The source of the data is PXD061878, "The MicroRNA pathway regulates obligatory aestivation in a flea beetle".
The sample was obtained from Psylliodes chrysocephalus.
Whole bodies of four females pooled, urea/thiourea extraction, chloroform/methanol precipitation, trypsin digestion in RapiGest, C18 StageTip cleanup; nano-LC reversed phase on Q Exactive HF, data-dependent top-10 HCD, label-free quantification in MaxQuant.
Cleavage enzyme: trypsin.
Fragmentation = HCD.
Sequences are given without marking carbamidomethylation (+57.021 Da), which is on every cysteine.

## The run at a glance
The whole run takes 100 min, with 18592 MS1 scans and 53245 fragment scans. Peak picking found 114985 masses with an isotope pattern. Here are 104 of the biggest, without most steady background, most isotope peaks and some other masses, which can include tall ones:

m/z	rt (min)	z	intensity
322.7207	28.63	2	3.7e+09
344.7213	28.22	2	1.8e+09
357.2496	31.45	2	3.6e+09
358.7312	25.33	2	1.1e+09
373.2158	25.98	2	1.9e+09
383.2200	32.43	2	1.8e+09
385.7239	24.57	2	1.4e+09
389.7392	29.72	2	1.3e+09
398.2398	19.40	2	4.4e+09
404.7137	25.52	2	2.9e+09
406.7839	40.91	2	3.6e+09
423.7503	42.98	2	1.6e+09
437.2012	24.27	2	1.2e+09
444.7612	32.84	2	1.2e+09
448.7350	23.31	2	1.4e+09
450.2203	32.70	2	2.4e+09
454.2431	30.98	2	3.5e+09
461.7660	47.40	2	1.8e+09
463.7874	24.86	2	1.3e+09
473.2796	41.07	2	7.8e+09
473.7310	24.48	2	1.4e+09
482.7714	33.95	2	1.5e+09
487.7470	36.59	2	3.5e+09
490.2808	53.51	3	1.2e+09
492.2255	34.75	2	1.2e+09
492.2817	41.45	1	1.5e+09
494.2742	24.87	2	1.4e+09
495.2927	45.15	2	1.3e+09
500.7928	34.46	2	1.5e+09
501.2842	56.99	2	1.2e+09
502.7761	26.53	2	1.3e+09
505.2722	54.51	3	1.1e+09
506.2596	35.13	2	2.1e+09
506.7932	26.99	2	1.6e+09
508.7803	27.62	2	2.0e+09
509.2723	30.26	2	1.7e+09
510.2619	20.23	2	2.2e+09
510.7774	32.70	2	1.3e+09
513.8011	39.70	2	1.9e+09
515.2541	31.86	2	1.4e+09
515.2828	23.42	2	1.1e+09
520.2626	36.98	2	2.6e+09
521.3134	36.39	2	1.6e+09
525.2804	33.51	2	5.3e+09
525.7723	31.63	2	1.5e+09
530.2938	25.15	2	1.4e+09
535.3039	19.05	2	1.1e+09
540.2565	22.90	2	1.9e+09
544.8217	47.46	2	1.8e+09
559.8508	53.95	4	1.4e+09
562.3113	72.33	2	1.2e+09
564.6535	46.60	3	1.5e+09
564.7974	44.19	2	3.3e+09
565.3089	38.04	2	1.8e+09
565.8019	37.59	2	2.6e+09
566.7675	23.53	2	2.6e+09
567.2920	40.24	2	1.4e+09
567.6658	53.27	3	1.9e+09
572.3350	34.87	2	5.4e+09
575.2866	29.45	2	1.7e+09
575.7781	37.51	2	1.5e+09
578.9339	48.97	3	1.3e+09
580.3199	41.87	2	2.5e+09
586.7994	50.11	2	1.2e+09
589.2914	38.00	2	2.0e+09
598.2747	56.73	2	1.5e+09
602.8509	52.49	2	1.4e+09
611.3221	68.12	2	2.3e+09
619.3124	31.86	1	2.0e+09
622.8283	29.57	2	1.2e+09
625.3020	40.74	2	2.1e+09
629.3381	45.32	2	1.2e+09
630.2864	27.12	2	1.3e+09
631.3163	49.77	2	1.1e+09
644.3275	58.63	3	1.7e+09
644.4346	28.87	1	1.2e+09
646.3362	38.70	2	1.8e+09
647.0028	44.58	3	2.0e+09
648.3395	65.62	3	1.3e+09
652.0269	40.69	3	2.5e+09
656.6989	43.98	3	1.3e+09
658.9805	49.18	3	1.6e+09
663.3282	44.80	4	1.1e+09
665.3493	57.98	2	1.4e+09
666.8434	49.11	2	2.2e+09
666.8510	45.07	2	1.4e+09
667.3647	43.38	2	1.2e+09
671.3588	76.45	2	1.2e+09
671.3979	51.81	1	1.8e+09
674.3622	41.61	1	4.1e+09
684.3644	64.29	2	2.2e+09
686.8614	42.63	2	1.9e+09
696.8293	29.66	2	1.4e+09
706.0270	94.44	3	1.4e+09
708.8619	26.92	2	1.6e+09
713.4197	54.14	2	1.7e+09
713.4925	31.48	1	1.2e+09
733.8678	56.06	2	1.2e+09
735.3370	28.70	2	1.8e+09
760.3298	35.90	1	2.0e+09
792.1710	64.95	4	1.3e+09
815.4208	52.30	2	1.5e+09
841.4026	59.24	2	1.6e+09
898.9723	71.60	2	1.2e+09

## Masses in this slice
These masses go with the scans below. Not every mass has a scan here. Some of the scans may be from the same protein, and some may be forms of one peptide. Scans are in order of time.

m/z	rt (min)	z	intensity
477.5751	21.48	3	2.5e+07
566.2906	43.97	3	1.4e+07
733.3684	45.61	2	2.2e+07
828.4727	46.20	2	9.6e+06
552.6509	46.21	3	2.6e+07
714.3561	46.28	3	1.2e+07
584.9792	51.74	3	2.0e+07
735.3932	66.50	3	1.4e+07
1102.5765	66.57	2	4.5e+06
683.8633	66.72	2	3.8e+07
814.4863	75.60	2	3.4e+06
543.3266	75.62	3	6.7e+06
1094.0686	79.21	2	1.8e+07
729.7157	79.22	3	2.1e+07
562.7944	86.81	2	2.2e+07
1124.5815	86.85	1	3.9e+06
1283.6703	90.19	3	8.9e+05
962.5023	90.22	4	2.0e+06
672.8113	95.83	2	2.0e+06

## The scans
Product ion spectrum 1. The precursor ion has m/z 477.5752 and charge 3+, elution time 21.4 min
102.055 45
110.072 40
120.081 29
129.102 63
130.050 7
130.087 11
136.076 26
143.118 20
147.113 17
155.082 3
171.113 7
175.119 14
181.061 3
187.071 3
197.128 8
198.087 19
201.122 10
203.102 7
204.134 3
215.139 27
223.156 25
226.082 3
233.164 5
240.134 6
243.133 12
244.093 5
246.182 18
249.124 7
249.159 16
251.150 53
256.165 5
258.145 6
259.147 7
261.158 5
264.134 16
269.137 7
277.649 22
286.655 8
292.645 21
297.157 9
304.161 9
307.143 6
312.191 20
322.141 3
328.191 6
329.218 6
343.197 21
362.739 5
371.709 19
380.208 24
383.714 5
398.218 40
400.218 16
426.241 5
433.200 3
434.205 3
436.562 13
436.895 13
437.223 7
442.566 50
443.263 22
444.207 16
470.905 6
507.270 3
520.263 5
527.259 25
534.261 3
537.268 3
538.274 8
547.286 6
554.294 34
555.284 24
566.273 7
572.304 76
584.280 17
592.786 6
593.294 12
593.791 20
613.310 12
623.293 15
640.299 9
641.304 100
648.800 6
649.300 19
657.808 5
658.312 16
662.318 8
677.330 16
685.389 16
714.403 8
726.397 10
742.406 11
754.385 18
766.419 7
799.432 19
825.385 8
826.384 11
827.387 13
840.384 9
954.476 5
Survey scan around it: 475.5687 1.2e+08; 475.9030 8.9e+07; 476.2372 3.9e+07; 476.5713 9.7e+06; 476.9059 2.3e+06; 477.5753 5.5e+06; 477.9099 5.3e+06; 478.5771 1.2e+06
Candidate: no reliable match

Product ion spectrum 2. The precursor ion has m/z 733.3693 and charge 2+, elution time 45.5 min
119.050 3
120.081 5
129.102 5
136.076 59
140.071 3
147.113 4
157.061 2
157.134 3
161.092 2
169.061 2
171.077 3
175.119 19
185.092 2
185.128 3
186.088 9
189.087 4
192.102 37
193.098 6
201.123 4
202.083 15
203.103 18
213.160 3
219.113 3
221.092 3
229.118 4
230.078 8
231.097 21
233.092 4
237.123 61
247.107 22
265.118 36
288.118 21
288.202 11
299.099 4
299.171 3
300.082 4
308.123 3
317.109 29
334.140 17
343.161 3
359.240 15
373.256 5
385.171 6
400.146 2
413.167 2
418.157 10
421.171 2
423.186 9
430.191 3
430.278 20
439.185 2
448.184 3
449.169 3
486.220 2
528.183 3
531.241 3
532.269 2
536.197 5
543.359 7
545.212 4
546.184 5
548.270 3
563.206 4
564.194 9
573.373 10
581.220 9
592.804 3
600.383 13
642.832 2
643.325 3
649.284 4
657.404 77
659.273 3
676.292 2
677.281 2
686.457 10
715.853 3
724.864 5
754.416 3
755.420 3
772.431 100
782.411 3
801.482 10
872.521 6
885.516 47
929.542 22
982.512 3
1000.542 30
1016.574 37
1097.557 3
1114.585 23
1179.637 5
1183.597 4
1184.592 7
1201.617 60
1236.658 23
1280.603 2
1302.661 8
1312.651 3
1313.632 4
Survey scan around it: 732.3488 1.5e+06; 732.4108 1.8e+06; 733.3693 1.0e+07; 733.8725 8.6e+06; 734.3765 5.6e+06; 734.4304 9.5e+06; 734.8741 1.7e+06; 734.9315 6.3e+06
Candidate: YTSNDLDGGLAALR
Chance of being right: 0.99
Fragment ions: y8+ = 772.431 | y7+ = 657.404 | a2+ = 237.123 | y12+ = 1201.617 | imm Y = 136.076 | y9+ = 885.516 | b2+ = 265.118 | y10+ = 1000.542 | int(SND) = 317.109 | y11+ = 1114.585 | b2-H2O+ = 247.107 | y4+ = 430.278 | y1+ = 175.119 | b3-H2O+ = 334.140 | y3+ = 359.240 | int(SN) = 202.083 | y6+ = 600.383 | y2+ = 288.202 | int(TSND) = 418.157 | b5-NH3+ = 564.194 | b5+ = 581.220 | int(ND) = 230.078 | y13+ = 1302.661 | y12-NH3+ = 1184.592 | y5+ = 543.359 | b5-H2O+ = 563.206 | int(TS) = 189.087 | int(SND-H2O) = 299.099 | int(DL) = 229.118 | y12-H2O+ = 1183.597 | int(DL-CO) = 201.123 | int(LA-CO) = 157.134 | int(NDL) = 343.161 | int(SNDL) = 430.191 | y12-NH3++ = 592.804 | b4-NH3+ = 449.169 | int(LA) = 185.128 | b4-H2O+ = 448.184 | int(GGLA) = 299.171 | int(TS-H2O) = 171.077 | y13-NH3++ = 643.325 | y8-H2O+ = 754.416 | y11-NH3+ = 1097.557 | int(TS-CO) = 161.092 | y13-H2O++ = 642.832 | b6-H2O+ = 676.292 | b6-NH3+ = 677.281
Further peaks fit a co-eluting peptide: TEGYSGADISIVVR, charge 2, m/z 733.88; its peaks: b2+ = 231.097 | b3+ = 288.118 | y3+ = 373.256 | y5+ = 573.373 | y6+ = 686.457 | y7+ = 801.482 | y8+ = 872.521 | y9+ = 929.542 | y10+ = 1016.574 | y11+ = 1179.637 | y12+ = 1236.658

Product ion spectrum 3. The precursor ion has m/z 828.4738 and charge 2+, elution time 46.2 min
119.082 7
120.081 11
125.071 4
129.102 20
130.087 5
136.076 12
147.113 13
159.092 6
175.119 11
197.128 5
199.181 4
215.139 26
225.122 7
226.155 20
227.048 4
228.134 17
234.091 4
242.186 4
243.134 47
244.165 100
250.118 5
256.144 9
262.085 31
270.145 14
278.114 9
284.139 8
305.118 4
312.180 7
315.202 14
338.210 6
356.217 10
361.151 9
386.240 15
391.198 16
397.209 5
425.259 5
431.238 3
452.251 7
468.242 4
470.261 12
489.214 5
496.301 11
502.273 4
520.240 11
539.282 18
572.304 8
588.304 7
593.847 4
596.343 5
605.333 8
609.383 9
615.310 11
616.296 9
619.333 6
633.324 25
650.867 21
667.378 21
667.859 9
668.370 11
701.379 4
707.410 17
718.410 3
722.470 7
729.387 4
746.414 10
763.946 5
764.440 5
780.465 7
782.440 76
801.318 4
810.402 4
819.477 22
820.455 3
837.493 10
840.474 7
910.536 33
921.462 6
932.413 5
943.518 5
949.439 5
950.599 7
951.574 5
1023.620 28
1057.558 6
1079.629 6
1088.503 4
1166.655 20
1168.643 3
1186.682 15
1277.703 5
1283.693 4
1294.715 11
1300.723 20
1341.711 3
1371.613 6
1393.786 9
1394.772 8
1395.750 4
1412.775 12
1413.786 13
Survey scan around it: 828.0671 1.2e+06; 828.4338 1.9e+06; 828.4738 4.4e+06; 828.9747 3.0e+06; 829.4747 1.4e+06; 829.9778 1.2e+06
Candidate: ELINYLKPIGEAAPK
Chance of being right: 0.99
Fragment ions: y2+ = 244.165 | y8+ = 782.440 | b2+ = 243.134 | y9+ = 910.536 | y10+ = 1023.620 | a2+ = 215.139 | b5+ = 633.324 | y7-H2O+ = 667.378 | y12++ = 650.867 | y1-H2O+ = 129.102 | y2-H2O+ = 226.155 | y12+ = 1300.723 | int(PIGEAA) = 539.282 | int(IN) = 228.134 | y13++ = 707.410 | int(INY) = 391.198 | y11+ = 1186.682 | y4+ = 386.240 | y3+ = 315.202 | b13+ M+1 = 1413.786 | y1+ = 147.113 | b13+ = 1412.775 | b4+ = 470.261 | imm Y = 136.076 | b5-H2O+ = 615.310 | b3+ = 356.217 | b6+ = 746.414 | b5-NH3+ = 616.296 | int(NY) = 278.114 | y6+ = 572.304 | b13-H2O+ = 1394.772 | a5+ = 605.333 | b4-H2O+ = 452.251 | b2-H2O+ = 225.122 | b3-H2O+ = 338.210 | y1-NH3+ = 130.087 | int(PIGE) = 397.209 | y14++ = 763.946 | int(NY-CO) = 250.118 | b6-NH3+ = 729.387 | int(LK) = 242.186 | int(PIGEA) = 468.242 | y11++ = 593.847 | y12-NH3+ = 1283.693 | b13-NH3+ = 1395.750 | a6+ = 718.410

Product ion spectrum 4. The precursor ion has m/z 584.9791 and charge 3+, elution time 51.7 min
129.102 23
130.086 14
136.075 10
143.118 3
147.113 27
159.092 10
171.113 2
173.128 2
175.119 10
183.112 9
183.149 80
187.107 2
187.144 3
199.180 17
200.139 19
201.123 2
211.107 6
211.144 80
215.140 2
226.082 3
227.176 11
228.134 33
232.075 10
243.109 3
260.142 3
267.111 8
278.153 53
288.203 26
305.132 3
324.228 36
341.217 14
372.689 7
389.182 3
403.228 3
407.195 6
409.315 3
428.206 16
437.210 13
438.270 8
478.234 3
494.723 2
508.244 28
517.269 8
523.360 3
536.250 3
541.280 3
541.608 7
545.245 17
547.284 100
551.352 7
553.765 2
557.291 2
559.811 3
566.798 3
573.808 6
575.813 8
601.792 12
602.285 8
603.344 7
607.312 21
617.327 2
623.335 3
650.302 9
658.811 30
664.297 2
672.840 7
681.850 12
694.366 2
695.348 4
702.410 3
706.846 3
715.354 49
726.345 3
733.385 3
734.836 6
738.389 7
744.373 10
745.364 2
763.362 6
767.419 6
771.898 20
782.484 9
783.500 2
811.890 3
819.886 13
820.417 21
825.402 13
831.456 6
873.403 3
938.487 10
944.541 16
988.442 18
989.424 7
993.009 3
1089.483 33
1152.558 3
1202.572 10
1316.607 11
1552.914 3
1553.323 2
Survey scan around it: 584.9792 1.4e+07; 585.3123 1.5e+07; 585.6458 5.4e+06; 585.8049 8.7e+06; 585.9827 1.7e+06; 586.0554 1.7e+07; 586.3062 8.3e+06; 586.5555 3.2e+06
Candidate: LPLLNLTDEHVTEMK
Chance of being right: 0.99
Fragment ions: y14+++ = 547.284 | b2+ = 211.144 | a2+ = 183.149 | y2+ = 278.153 | y12++ = 715.354 | b3+ = 324.228 | y9+ = 1089.483 | y11++ = 658.811 | y4+ = 508.244 | y1+ = 147.113 | y1-H2O+ = 129.102 | y5+ = 607.312 | y14++ = 820.417 | y13++ = 771.898 | y8+ = 988.442 | int(LL-CO) = 199.180 | y9++ = 545.245 | y7-H2O++ = 428.206 | int(LLN) = 341.217 | y1-NH3+ = 130.086 | y7++ = 437.210 | y10++ = 601.792 | y11+ = 1316.607 | int(LL) = 227.176 | y6+ = 744.373 | y10+ = 1202.572 | y11-NH3++ = 650.302 | int(VT-H2O) = 183.112 | int(EH) = 267.111 | int(PLLN) = 438.270 | y6++ = 372.689 | b13++ = 738.389 | b5+ = 551.352 | b10++ = 573.808 | y3+ = 407.195 | y7+ = 873.403 | y9-H2O++ = 536.250 | y12-NH3++ = 706.846 | int(LT-CO) = 187.144 | y2-H2O+ = 260.142 | a5+ = 523.360 | y3-H2O+ = 389.182 | int(VT) = 201.123 | y8++ = 494.723 | int(LT) = 215.140 | int(VT-CO) = 173.128
Further peaks fit a co-eluting peptide: INQNDADKFNHVLEVTVDLR, charge 4, m/z 585.80; its peaks: y1+ = 175.119 | b2+ = 228.134 | y2+ = 288.203 | y3+ = 403.228 | y5+ = 603.344 | y6+ = 702.410 | y7+ = 831.456 | y8+ = 944.541

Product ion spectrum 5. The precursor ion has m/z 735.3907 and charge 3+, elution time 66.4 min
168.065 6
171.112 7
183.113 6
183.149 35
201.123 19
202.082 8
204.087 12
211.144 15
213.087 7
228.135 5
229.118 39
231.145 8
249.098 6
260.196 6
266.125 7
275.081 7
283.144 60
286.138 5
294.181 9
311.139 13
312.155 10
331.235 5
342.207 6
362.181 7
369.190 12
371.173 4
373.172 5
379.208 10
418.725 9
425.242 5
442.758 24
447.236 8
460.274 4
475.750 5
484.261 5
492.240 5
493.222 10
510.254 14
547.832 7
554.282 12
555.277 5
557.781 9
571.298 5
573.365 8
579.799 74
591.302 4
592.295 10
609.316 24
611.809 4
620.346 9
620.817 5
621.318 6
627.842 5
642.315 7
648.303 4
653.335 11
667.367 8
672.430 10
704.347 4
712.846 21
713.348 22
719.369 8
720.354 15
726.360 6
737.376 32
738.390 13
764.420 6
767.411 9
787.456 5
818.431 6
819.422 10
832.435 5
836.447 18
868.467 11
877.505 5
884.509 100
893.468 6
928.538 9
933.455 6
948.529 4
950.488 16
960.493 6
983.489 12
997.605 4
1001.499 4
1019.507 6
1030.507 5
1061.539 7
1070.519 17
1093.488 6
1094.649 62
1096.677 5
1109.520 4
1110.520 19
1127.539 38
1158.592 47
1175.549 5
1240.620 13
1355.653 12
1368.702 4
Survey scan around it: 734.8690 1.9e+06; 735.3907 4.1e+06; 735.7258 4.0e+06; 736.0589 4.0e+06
Candidate: QHLMVQVGGCPLPDVLELAK
Chance of being right: 0.99
Fragment ions: y8+ = 884.509 | y10+ = 1094.649 | int(PL-CO) = 183.149 | b6+ = 737.376 | b5+ = 609.316 | y8++ = 442.758 | b10+ = 1110.520 | y2-NH3+ = 201.123 | b7+ = 836.447 | b9+ = 950.488 | int(PL) = 211.144 | b6-NH3+ = 720.354 | b4+ = 510.254 | b6++ = 369.190 | int(PDVLE) = 554.282 | b7-NH3+ = 819.422 | y6+ = 672.430 | b4-NH3+ = 493.222 | b5-NH3+ = 592.295 | int(PDV) = 312.155 | b3+ = 379.208 | b7++ = 418.725 | int(PDVLEL) = 667.367 | b8++ = 447.236 | y5+ = 573.365 | b6-H2O+ = 719.369 | b3-NH3+ = 362.181 | y10++ = 547.832 | int(PD) = 213.087 | int(GGC) = 275.081 | b2+ = 266.125 | b9-NH3+ = 933.455 | b2-NH3+ = 249.098 | b10-NH3+ = 1093.488 | b7-H2O+ = 818.431 | b8+ = 893.468 | int(LPDV) = 425.242 | y3+ = 331.235 | b9++ = 475.750 | b4-H2O+ = 492.240 | y7+ = 787.456 | y11++ = 627.842 | int(VQ) = 228.135 | y9+ = 997.605 | int(CPL) = 371.173 | y4+ = 460.274 | b5-H2O+ = 591.302

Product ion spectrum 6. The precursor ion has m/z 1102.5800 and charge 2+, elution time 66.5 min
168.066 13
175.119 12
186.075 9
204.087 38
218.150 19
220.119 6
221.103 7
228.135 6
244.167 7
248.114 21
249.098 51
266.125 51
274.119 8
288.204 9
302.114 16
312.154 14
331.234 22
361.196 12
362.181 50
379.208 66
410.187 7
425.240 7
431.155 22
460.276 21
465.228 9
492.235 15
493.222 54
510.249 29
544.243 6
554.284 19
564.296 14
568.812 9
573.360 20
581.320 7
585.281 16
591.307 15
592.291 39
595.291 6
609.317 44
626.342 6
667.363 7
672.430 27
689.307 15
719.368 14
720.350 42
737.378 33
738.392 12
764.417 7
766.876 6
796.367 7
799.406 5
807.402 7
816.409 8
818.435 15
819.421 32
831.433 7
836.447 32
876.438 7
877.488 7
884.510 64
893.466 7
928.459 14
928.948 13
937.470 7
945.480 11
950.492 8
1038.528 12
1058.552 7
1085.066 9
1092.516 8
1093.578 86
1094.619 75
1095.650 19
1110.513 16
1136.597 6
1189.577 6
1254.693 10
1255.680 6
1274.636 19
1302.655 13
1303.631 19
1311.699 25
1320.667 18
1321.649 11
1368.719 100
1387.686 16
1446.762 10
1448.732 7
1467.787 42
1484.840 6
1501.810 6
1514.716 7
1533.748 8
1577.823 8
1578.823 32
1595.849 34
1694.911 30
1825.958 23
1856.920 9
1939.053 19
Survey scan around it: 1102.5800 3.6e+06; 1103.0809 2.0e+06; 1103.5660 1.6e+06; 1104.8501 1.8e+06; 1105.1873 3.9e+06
The same neutral mass as scan 5, at another charge and at about the same time. Shared peaks include scan 5's b8+, b9+, b10+, y3+, y4+, y5+, y6+ and y8+.
Candidate: QHLMVQVGGCPLPDVLELAK
Chance of being right: 0.99
Fragment ions: y13+ = 1368.719 | precursor-H2O++ = 1093.578 | b3+ = 379.208 | y8+ = 884.510 | b4-NH3+ = 493.222 | b2-NH3+ = 249.098 | b2+ = 266.125 | b3-NH3+ = 362.181 | b5+ = 609.317 | b6-NH3+ = 720.350 | y14+ = 1467.787 | b5-NH3+ = 592.291 | y15+ = 1595.849 | b6+ = 737.378 | b7+ = 836.447 | b7-NH3+ = 819.421 | y15-NH3+ = 1578.823 | y16+ = 1694.911 | b4+ = 510.249 | y6+ = 672.430 | y12+ = 1311.699 | y17+ = 1825.958 | y3+ = 331.234 | b2-H2O+ = 248.114 | y4+ = 460.276 | y5+ = 573.360 | int(PDVLE) = 554.284 | y18+ = 1939.053 | b12-NH3+ = 1303.631 | y2+ = 218.150 | b12+ = 1320.667 | b10+ = 1110.513 | b7-H2O+ = 818.435 | b5-H2O+ = 591.307 | b4-H2O+ = 492.235 | int(PDV) = 312.154 | b6-H2O+ = 719.368 | b17-H2O++ = 928.459 | b12-H2O+ = 1302.655 | b17-NH3++ = 928.948 | b3-H2O+ = 361.196 | b17-NH3+ = 1856.920 | b15++ = 816.409 | b9+ = 950.492 | b10-H2O+ = 1092.516 | y15-H2O+ = 1577.823 | b8-NH3+ = 876.438 | int(PDVLEL) = 667.363 | a5+ = 581.320 | b15-H2O++ = 807.402 | b8+ = 893.466 | int(LPDV) = 425.240 | b17++ = 937.470 | b14-H2O+ = 1514.716 | b14++ = 766.876 | b11-H2O++ = 595.291 | int(VQ) = 228.135

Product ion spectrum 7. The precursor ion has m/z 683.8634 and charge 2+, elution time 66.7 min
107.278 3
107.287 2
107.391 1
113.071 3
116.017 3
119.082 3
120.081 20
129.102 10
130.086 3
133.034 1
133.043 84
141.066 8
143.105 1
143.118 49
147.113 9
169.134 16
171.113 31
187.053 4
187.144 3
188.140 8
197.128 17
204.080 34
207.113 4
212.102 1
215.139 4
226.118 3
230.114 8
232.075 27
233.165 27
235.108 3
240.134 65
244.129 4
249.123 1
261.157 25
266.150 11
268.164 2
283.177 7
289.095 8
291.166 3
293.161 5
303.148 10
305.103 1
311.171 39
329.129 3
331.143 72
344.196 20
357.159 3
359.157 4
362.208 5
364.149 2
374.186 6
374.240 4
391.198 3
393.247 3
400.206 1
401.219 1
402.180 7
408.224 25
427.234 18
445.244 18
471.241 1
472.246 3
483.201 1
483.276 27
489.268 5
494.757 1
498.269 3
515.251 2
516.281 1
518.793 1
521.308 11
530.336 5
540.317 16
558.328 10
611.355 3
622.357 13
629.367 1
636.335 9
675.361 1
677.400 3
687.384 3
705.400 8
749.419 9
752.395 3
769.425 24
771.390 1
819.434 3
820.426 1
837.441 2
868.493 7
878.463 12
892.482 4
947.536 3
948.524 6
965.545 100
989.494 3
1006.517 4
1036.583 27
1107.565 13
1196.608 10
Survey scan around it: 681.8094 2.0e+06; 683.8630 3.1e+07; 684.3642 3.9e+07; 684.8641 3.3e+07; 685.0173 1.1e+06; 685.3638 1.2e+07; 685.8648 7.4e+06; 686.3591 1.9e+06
Candidate: GLCAPVFTIFNK
Chance of being right: 0.99
Fragment ions: y8+ = 965.545 | imm C(cam) = 133.043 | b3+ = 331.143 | a2+ = 143.118 | int(CA-CO) = 204.080 | b2+ = 171.113 | y8++ = 483.276 | y9+ = 1036.583 | int(CA) = 232.075 | y2+ = 261.157 | y3+ = 408.224 | y6+ = 769.425 | imm F = 120.081 | int(PVF) = 344.196 | int(PVFT) = 445.244 | int(PV) = 197.128 | int(PV-CO) = 169.134 | y5+ = 622.357 | y4+ = 521.308 | y10+ = 1196.608 | int(PVFTI) = 558.328 | a3+ = 303.148 | y1-H2O+ = 129.102 | y1+ = 147.113 | int(PVFTIF) = 705.400 | y7+ = 868.493 | b4+ = 402.180 | a4+ = 374.186 | y8-NH3+ = 948.524 | int(TI) = 215.139 | y2-NH3+ = 244.129 | y8-H2O+ = 947.536 | y3-NH3+ = 391.198 | int(TI-CO) = 187.144 | y1-NH3+ = 130.086 | int(CAP) = 329.129 | y6-NH3+ = 752.395 | int(APV) = 268.164 | int(FT) = 249.123 | y9++ = 518.793
Further peaks fit a co-eluting peptide: FLTQEIFDNLK, charge 2, m/z 684.36; its peaks: b3+ = 362.208 | y3+ = 374.240 | y4+ = 489.268 | y5+ = 636.335 | y6+ = 749.419 | y7+ = 878.463 | y8+ = 1006.517 | y9+ = 1107.565

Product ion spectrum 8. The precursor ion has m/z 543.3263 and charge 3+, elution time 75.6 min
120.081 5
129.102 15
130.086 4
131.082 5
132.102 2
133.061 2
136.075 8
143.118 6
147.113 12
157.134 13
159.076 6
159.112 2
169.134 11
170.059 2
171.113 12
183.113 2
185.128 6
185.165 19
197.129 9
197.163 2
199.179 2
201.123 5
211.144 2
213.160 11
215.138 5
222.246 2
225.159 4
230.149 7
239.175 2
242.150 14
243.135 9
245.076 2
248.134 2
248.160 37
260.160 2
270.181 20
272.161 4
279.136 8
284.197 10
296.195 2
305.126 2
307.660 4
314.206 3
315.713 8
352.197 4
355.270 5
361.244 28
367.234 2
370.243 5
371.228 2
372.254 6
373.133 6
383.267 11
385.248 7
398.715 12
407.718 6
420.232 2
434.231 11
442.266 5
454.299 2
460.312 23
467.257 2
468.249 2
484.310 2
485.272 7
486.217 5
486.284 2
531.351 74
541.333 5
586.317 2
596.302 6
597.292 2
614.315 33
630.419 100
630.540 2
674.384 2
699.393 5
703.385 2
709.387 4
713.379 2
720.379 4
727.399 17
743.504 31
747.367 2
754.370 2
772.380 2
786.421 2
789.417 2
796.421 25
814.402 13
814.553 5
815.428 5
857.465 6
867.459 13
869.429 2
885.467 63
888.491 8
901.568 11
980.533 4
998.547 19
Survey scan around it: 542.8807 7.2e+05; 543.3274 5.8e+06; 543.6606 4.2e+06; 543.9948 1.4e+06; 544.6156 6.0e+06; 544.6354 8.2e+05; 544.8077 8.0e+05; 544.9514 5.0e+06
Candidate: KIQDELSAIVAVITK
Chance of being right: 0.99
Fragment ions: y6+ = 630.419 | y5+ = 531.351 | b8+ = 885.467 | y2+ = 248.160 | b5+ = 614.315 | y7+ = 743.504 | y3+ = 361.244 | b7-H2O+ = 796.421 | y4+ = 460.312 | int(VAV) = 270.181 | b9+ = 998.547 | int(IV-CO) = 185.165 | b6+ = 727.399 | y1-H2O+ = 129.102 | int(IQ) = 242.150 | int(AI-CO) = 157.134 | b8-H2O+ = 867.459 | b7-H2O++ = 398.715 | int(VA) = 171.113 | y1+ = 147.113 | int(IV) = 213.160 | y9+ = 901.568 | b8-H2O++ = 434.231 | int(IVAV) = 383.267 | int(AIV) = 284.197 | int(EL) = 243.135 | int(IT-H2O) = 197.129 | y6++ = 315.713 | b4+ = 485.272 | y2-H2O+ = 230.149 | int(VA-CO) = 143.118 | int(AI) = 185.128 | b5-H2O+ = 596.302 | int(QDE) = 373.133 | b7++ = 407.718 | y7++ = 372.254 | int(SA) = 159.076 | int(IQDE) = 486.217 | int(IT) = 215.138 | b3+ = 370.243 | int(SA-CO) = 131.082 | int(LS) = 201.123 | b2-NH3+ = 225.159 | int(LSA) = 272.161 | b5++ = 307.660 | b9-H2O+ = 980.533 | y1-NH3+ = 130.086 | b6-H2O+ = 709.387 | int(VIT) = 314.206 | int(SAIV) = 371.228 | b4-H2O+ = 467.257 | int(VIT-H2O) = 296.195 | b5-NH3+ = 597.292 | b4-NH3+ = 468.249 | int(DE) = 245.076 | int(LS-H2O) = 183.113 | a5+ = 586.317

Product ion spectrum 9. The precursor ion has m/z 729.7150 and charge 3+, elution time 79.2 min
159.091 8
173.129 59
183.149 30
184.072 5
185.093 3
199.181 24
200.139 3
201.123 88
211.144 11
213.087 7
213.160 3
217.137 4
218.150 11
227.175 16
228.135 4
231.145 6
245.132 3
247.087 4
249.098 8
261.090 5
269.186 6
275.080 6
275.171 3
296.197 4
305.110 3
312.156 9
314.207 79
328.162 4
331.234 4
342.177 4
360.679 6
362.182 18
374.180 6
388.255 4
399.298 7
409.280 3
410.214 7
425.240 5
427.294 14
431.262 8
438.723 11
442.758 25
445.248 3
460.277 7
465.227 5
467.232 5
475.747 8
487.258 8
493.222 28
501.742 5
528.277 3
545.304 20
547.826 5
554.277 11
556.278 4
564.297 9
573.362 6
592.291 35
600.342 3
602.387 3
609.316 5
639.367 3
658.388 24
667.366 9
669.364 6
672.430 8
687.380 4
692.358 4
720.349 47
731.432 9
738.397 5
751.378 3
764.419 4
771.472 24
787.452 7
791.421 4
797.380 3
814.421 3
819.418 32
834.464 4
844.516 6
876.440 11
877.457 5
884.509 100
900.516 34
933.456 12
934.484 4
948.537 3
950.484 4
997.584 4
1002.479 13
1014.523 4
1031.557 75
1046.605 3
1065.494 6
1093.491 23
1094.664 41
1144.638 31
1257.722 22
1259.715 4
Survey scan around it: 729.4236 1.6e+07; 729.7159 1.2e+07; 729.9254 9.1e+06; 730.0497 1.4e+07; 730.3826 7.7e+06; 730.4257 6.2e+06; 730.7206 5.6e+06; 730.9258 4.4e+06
Against scan 6, this peptide measures about 17.02 Da lighter. Recurring here: that scan's y2+, y3+, y4+, y5+, y6+ and y8+. Shifted by that mass: scan 6's b2+ to 249.098, b3+ to 362.182, b4+ to 493.222, b5+ to 592.291, b6+ to 720.349.
Candidate: (pyro)-QHLMVQVGGCPLPDVLELAK
Chance of being right: 0.99
Fragment ions: y8+ = 884.509 | y2-NH3+ = 201.123 | y3-NH3+ = 314.207 | b6+ = 720.349 | b5+ = 592.291 | b7+ = 819.418 | int(PL-CO) = 183.149 | b4+ = 493.222 | y8++ = 442.758 | b10+ = 1093.491 | b3+ = 362.182 | b9+ = 933.456 | b8++ = 438.723 | y2+ = 218.150 | int(PL) = 211.144 | b8+ = 876.440 | int(PDVLEL) = 667.366 | a5+ = 564.297 | int(PDV) = 312.156 | b2+ = 249.098 | y6+ = 672.430 | b7++ = 410.214 | y4+ = 460.277 | y7+ = 787.452 | int(PD) = 213.087 | int(GGC) = 275.080 | a10+ = 1065.494 | b6++ = 360.679 | y5+ = 573.362 | int(LPDV) = 425.240 | a4+ = 465.227 | y10++ = 547.826 | b9++ = 467.232 | y3+ = 331.234 | int(VQ) = 228.135 | a6+ = 692.358 | int(LM-CO) = 217.137 | y9+ = 997.584 | a7+ = 791.421 | int(QVGG) = 342.177 | y2-H2O+ = 200.139 | int(LM) = 245.132 | int(PD-CO) = 185.093 | int(VL) = 213.160
Further peaks fit a co-eluting peptide: TVLIMELINNVAK, charge 2, m/z 729.42; its peaks: b4+ = 427.294 | y4+ = 431.262 | y5+ = 545.304 | y6+ = 658.388 | y7+ = 771.472 | y8+ = 900.516 | y9+ = 1031.557 | y10+ = 1144.638 | y11+ = 1257.722

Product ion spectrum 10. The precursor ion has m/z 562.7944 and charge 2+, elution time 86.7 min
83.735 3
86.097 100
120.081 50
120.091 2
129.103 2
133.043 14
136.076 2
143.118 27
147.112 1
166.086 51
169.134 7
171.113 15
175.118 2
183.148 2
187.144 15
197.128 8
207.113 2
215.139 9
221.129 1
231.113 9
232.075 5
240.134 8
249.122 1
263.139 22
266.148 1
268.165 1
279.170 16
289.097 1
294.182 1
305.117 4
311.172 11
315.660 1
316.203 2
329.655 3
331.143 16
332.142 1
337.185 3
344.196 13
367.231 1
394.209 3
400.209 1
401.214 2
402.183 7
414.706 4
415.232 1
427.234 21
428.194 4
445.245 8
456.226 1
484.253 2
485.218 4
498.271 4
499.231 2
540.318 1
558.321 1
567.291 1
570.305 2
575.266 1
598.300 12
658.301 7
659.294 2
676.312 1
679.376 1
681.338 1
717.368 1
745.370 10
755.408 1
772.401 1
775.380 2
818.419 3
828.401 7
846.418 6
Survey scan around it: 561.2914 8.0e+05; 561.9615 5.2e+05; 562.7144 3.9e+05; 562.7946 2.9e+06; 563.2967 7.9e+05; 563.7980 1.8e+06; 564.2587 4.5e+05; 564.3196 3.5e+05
Relative to scan 7, the neutral mass is about 242.14 Da lighter. Shared peaks include that scan's b2+, b3+ and b4+. Shifted by that mass: that scan's y3+ to 166.086 (y1+ here), y4+ to 279.170 (y2+ here).
Candidate: GLCAPVFTIF
Chance of being right: 0.99
Fragment ions: imm L/I = 86.097 | y1+ = 166.086 | imm F = 120.081 | a2+ = 143.118 | y2+ = 279.170 | b3+ = 331.143 | int(TI-CO) = 187.144 | b2+ = 171.113 | imm C(cam) = 133.043 | int(PVF) = 344.196 | b6+ = 598.300 | b7+ = 745.370 | int(TI) = 215.139 | int(FT-H2O) = 231.113 | int(PV) = 197.128 | int(PVFT) = 445.245 | b4+ = 402.183 | int(PV-CO) = 169.134 | b8-H2O+ = 828.401 | b8+ = 846.418 | int(CA) = 232.075 | int(CAPV) = 428.194 | a8+ = 818.419 | a6+ = 570.305 | b5+ = 499.231 | int(FT) = 249.122 | int(APV) = 268.165 | int(FT-CO) = 221.129 | int(APVF) = 415.232

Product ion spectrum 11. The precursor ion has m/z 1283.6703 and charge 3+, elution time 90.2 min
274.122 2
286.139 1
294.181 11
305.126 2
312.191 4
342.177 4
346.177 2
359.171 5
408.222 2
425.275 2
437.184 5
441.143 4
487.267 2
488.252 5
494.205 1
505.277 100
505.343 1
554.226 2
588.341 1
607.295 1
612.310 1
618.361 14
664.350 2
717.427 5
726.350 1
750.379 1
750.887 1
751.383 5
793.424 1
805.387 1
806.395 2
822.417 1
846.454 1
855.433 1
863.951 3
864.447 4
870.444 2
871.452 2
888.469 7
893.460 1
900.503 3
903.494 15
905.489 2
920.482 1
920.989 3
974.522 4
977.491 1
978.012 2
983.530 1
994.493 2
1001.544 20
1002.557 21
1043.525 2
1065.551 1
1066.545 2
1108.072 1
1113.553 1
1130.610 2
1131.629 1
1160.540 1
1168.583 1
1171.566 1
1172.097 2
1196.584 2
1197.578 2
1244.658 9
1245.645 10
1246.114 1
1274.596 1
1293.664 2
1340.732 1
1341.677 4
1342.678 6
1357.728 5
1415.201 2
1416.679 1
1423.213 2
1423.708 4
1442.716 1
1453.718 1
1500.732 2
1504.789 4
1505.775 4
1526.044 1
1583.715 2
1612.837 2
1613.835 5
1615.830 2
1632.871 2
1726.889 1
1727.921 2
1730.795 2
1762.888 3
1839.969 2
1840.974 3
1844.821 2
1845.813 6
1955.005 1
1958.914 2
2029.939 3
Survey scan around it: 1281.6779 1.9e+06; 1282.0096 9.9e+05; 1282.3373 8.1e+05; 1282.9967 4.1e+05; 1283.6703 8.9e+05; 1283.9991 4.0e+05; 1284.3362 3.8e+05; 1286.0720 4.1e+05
Candidate: TPLLYYHIPGWTGININMEQFLNQVGEVIPNFK at M+3
Chance of being right: 0.55
Lower-ranked matches: TPLLYYHIPGWTGININ(deam)MEQFLNQVGEVIPNFK at M+2 (0.45)
The 1 Da shift has two readings: isotope or deamidation.
Fragment ions under the best match: y4+ = 505.277 | y9+ = 1002.557 | b8+ = 1001.544 | y8+ = 903.494 | y5+ = 618.361 | y2+ = 294.181 | y11+ = 1244.658 | b7+ = 888.469 | b11+ M+1 = 1342.678 | y4-NH3+ = 488.252 | y6+ = 717.427 | b14+ M+1 = 1613.835 | y12+ = 1357.728 | b13++ M+2 = 751.383 | int(INM) = 359.171 | b11+ = 1341.677 | y13+ = 1504.789 | b15++ M+1 = 864.447 | b3+ = 312.191 | y25++ M+1 = 1423.708 | int(NIN) = 342.177 | b16++ M+1 = 920.989 | b16+ M+1 = 1840.974 | b15++ = 863.951 | b4+ = 425.275 | b16+ = 1839.969 | y3+ = 408.222 | y25++ = 1423.213 | y14-NH3+ = 1615.830 | b14+ = 1612.837 | y4-H2O+ = 487.267 | b26++ = 1500.732 | y10+ = 1130.610 | b7-H2O+ M+1 = 871.452 | b7-H2O+ = 870.444 | y14+ = 1632.871 | b5+ = 588.341 | b15+ = 1726.889 | b20++ = 1171.566 | y12-NH3+ = 1340.732 | b15-NH3++ = 855.433 | b13++ M+1 = 750.887 | b8-H2O+ = 983.530 | b13++ = 750.379 | int(PGWTGI) = 612.310 | b16++ = 920.482 | int(VGE) = 286.139

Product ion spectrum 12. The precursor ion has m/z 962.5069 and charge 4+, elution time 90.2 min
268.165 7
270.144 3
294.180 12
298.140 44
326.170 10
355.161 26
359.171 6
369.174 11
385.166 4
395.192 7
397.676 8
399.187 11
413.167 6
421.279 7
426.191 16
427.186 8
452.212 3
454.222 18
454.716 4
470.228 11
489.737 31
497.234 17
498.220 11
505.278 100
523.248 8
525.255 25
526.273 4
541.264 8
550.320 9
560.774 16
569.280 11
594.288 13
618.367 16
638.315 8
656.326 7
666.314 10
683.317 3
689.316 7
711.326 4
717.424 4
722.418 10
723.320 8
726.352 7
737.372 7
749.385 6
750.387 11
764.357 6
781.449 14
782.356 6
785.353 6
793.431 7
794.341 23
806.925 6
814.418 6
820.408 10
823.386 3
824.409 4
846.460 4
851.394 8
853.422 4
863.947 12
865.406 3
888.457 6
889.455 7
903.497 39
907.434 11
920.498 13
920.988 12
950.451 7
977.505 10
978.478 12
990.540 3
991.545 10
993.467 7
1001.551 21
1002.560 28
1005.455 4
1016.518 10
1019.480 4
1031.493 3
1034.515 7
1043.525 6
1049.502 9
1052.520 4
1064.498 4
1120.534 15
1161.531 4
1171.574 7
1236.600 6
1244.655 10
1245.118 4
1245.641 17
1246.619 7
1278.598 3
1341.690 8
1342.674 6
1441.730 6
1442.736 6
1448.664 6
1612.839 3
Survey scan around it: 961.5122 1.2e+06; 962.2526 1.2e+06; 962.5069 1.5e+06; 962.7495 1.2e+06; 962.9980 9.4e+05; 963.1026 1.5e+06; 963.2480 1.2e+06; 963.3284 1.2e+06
Candidate: TPLLYYHIPGWTGININMEQFLNQVGEVIPNFK at M+1
Chance of being right: 0.70
Lower-ranked matches: TPLLYYHIPGWTGININMEQFLN(deam)QVGEVIPNFK (0.15)
The 1 Da shift has two readings: isotope or deamidation.
Fragment ions under the best match: y4+ = 505.278 | y8+ = 903.497 | y9+ = 1002.560 | b8+ = 1001.551 | y5+ = 618.367 | b16++ = 920.498 | b15++ = 863.947 | y2+ = 294.180 | b13++ = 750.387 | y11+ = 1244.655 | b17++ = 977.505 | b11+ = 1341.690 | b18-NH3++ = 1034.515 | b7+ M+1 = 889.455 | int(IPG) = 268.165 | b20++ = 1171.574 | b7+ = 888.457 | int(INM) = 359.171 | b14++ = 806.925 | b21-NH3++ = 1236.600 | b12+ = 1442.736 | b21++ = 1245.118 | y6+ = 717.424 | y7+ = 846.460 | b14+ = 1612.839

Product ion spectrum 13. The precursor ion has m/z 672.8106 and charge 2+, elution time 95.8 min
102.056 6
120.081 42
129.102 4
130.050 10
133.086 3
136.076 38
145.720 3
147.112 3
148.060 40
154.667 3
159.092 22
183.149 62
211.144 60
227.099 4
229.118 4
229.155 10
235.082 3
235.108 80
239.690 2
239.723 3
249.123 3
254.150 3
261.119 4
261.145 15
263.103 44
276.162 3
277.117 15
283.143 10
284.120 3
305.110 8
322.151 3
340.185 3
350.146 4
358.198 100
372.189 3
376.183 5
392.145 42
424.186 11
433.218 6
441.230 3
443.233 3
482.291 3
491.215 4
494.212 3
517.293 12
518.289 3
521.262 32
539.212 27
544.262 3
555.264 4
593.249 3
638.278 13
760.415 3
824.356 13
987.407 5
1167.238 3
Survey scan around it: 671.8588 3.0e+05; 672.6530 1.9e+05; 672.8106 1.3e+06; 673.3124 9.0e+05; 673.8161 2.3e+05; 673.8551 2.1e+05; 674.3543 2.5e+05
Candidate: DFEFVWYPIE
Chance of being right: 0.99
Fragment ions: y3+ = 358.198 | a2+ = 235.108 | int(PI-CO) = 183.149 | int(PI) = 211.144 | b2+ = 263.103 | b3+ = 392.145 | imm F = 120.081 | y1+ = 148.060 | imm Y = 136.076 | y4+ = 521.262 | b4+ = 539.212 | imm W = 159.092 | int(FE) = 277.117 | y2+ = 261.145 | b5+ = 638.278 | b6+ = 824.356 | int(FEF) = 424.186 | y1-H2O+ = 130.050 | imm E = 102.056 | b7+ = 987.407 | int(EFV) = 376.183 | y3-H2O+ = 340.185 | int(FE-CO) = 249.123

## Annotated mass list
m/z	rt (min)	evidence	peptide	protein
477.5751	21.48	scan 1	unlabelled	-
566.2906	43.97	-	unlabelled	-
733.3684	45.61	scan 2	YTSNDLDGGLAALR	N-acetylneuraminate lyase (A0A9P0CSU4)
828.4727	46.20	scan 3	ELINYLKPIGEAAPK	N-acetylneuraminate lyase (A0A9P0CSU4)
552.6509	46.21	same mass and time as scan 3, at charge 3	ELINYLKPIGEAAPK	N-acetylneuraminate lyase (A0A9P0CSU4)
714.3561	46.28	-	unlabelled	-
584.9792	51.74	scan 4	LPLLNLTDEHVTEMK	N-acetylneuraminate lyase (A0A9P0CSU4)
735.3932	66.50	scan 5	QHLMVQVGGCPLPDVLELAK	N-acetylneuraminate lyase (A0A9P0CSU4)
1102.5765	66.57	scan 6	QHLMVQVGGCPLPDVLELAK	N-acetylneuraminate lyase (A0A9P0CSU4)
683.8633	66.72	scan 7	GLCAPVFTIFNK	N-acetylneuraminate lyase (A0A9P0CSU4)
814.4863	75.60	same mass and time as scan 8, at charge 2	KIQDELSAIVAVITK	N-acetylneuraminate lyase (A0A9P0CSU4)
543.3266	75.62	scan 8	KIQDELSAIVAVITK	N-acetylneuraminate lyase (A0A9P0CSU4)
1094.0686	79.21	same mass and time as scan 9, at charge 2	(pyro)-QHLMVQVGGCPLPDVLELAK	N-acetylneuraminate lyase (A0A9P0CSU4)
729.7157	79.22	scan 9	(pyro)-QHLMVQVGGCPLPDVLELAK	N-acetylneuraminate lyase (A0A9P0CSU4)
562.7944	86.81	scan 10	GLCAPVFTIF	N-acetylneuraminate lyase (A0A9P0CSU4)
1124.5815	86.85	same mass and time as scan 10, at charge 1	GLCAPVFTIF	N-acetylneuraminate lyase (A0A9P0CSU4)
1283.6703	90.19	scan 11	TPLLYYHIPGWTGININMEQFLNQVGEVIPNFK at M+3 (uncertain)	N-acetylneuraminate lyase (A0A9P0CSU4)
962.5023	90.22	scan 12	TPLLYYHIPGWTGININMEQFLNQVGEVIPNFK at M+1 (uncertain)	N-acetylneuraminate lyase (A0A9P0CSU4)
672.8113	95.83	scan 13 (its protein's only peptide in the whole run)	DFEFVWYPIE	Uncharacterized protein (A0A9P0CQS2) (rests on one peptide)

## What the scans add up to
- Scans 2, 3, 4, 5, 6, 7, 8, 9, 10, 11 and 12: 8 peptides of N-acetylneuraminate lyase (PSYICH_LOCUS7811, A0A9P0CSU4). These scans cover residues 8-19, 76-95, 120-167, 171-184, 240-254 and 279-293 of its 302 residues.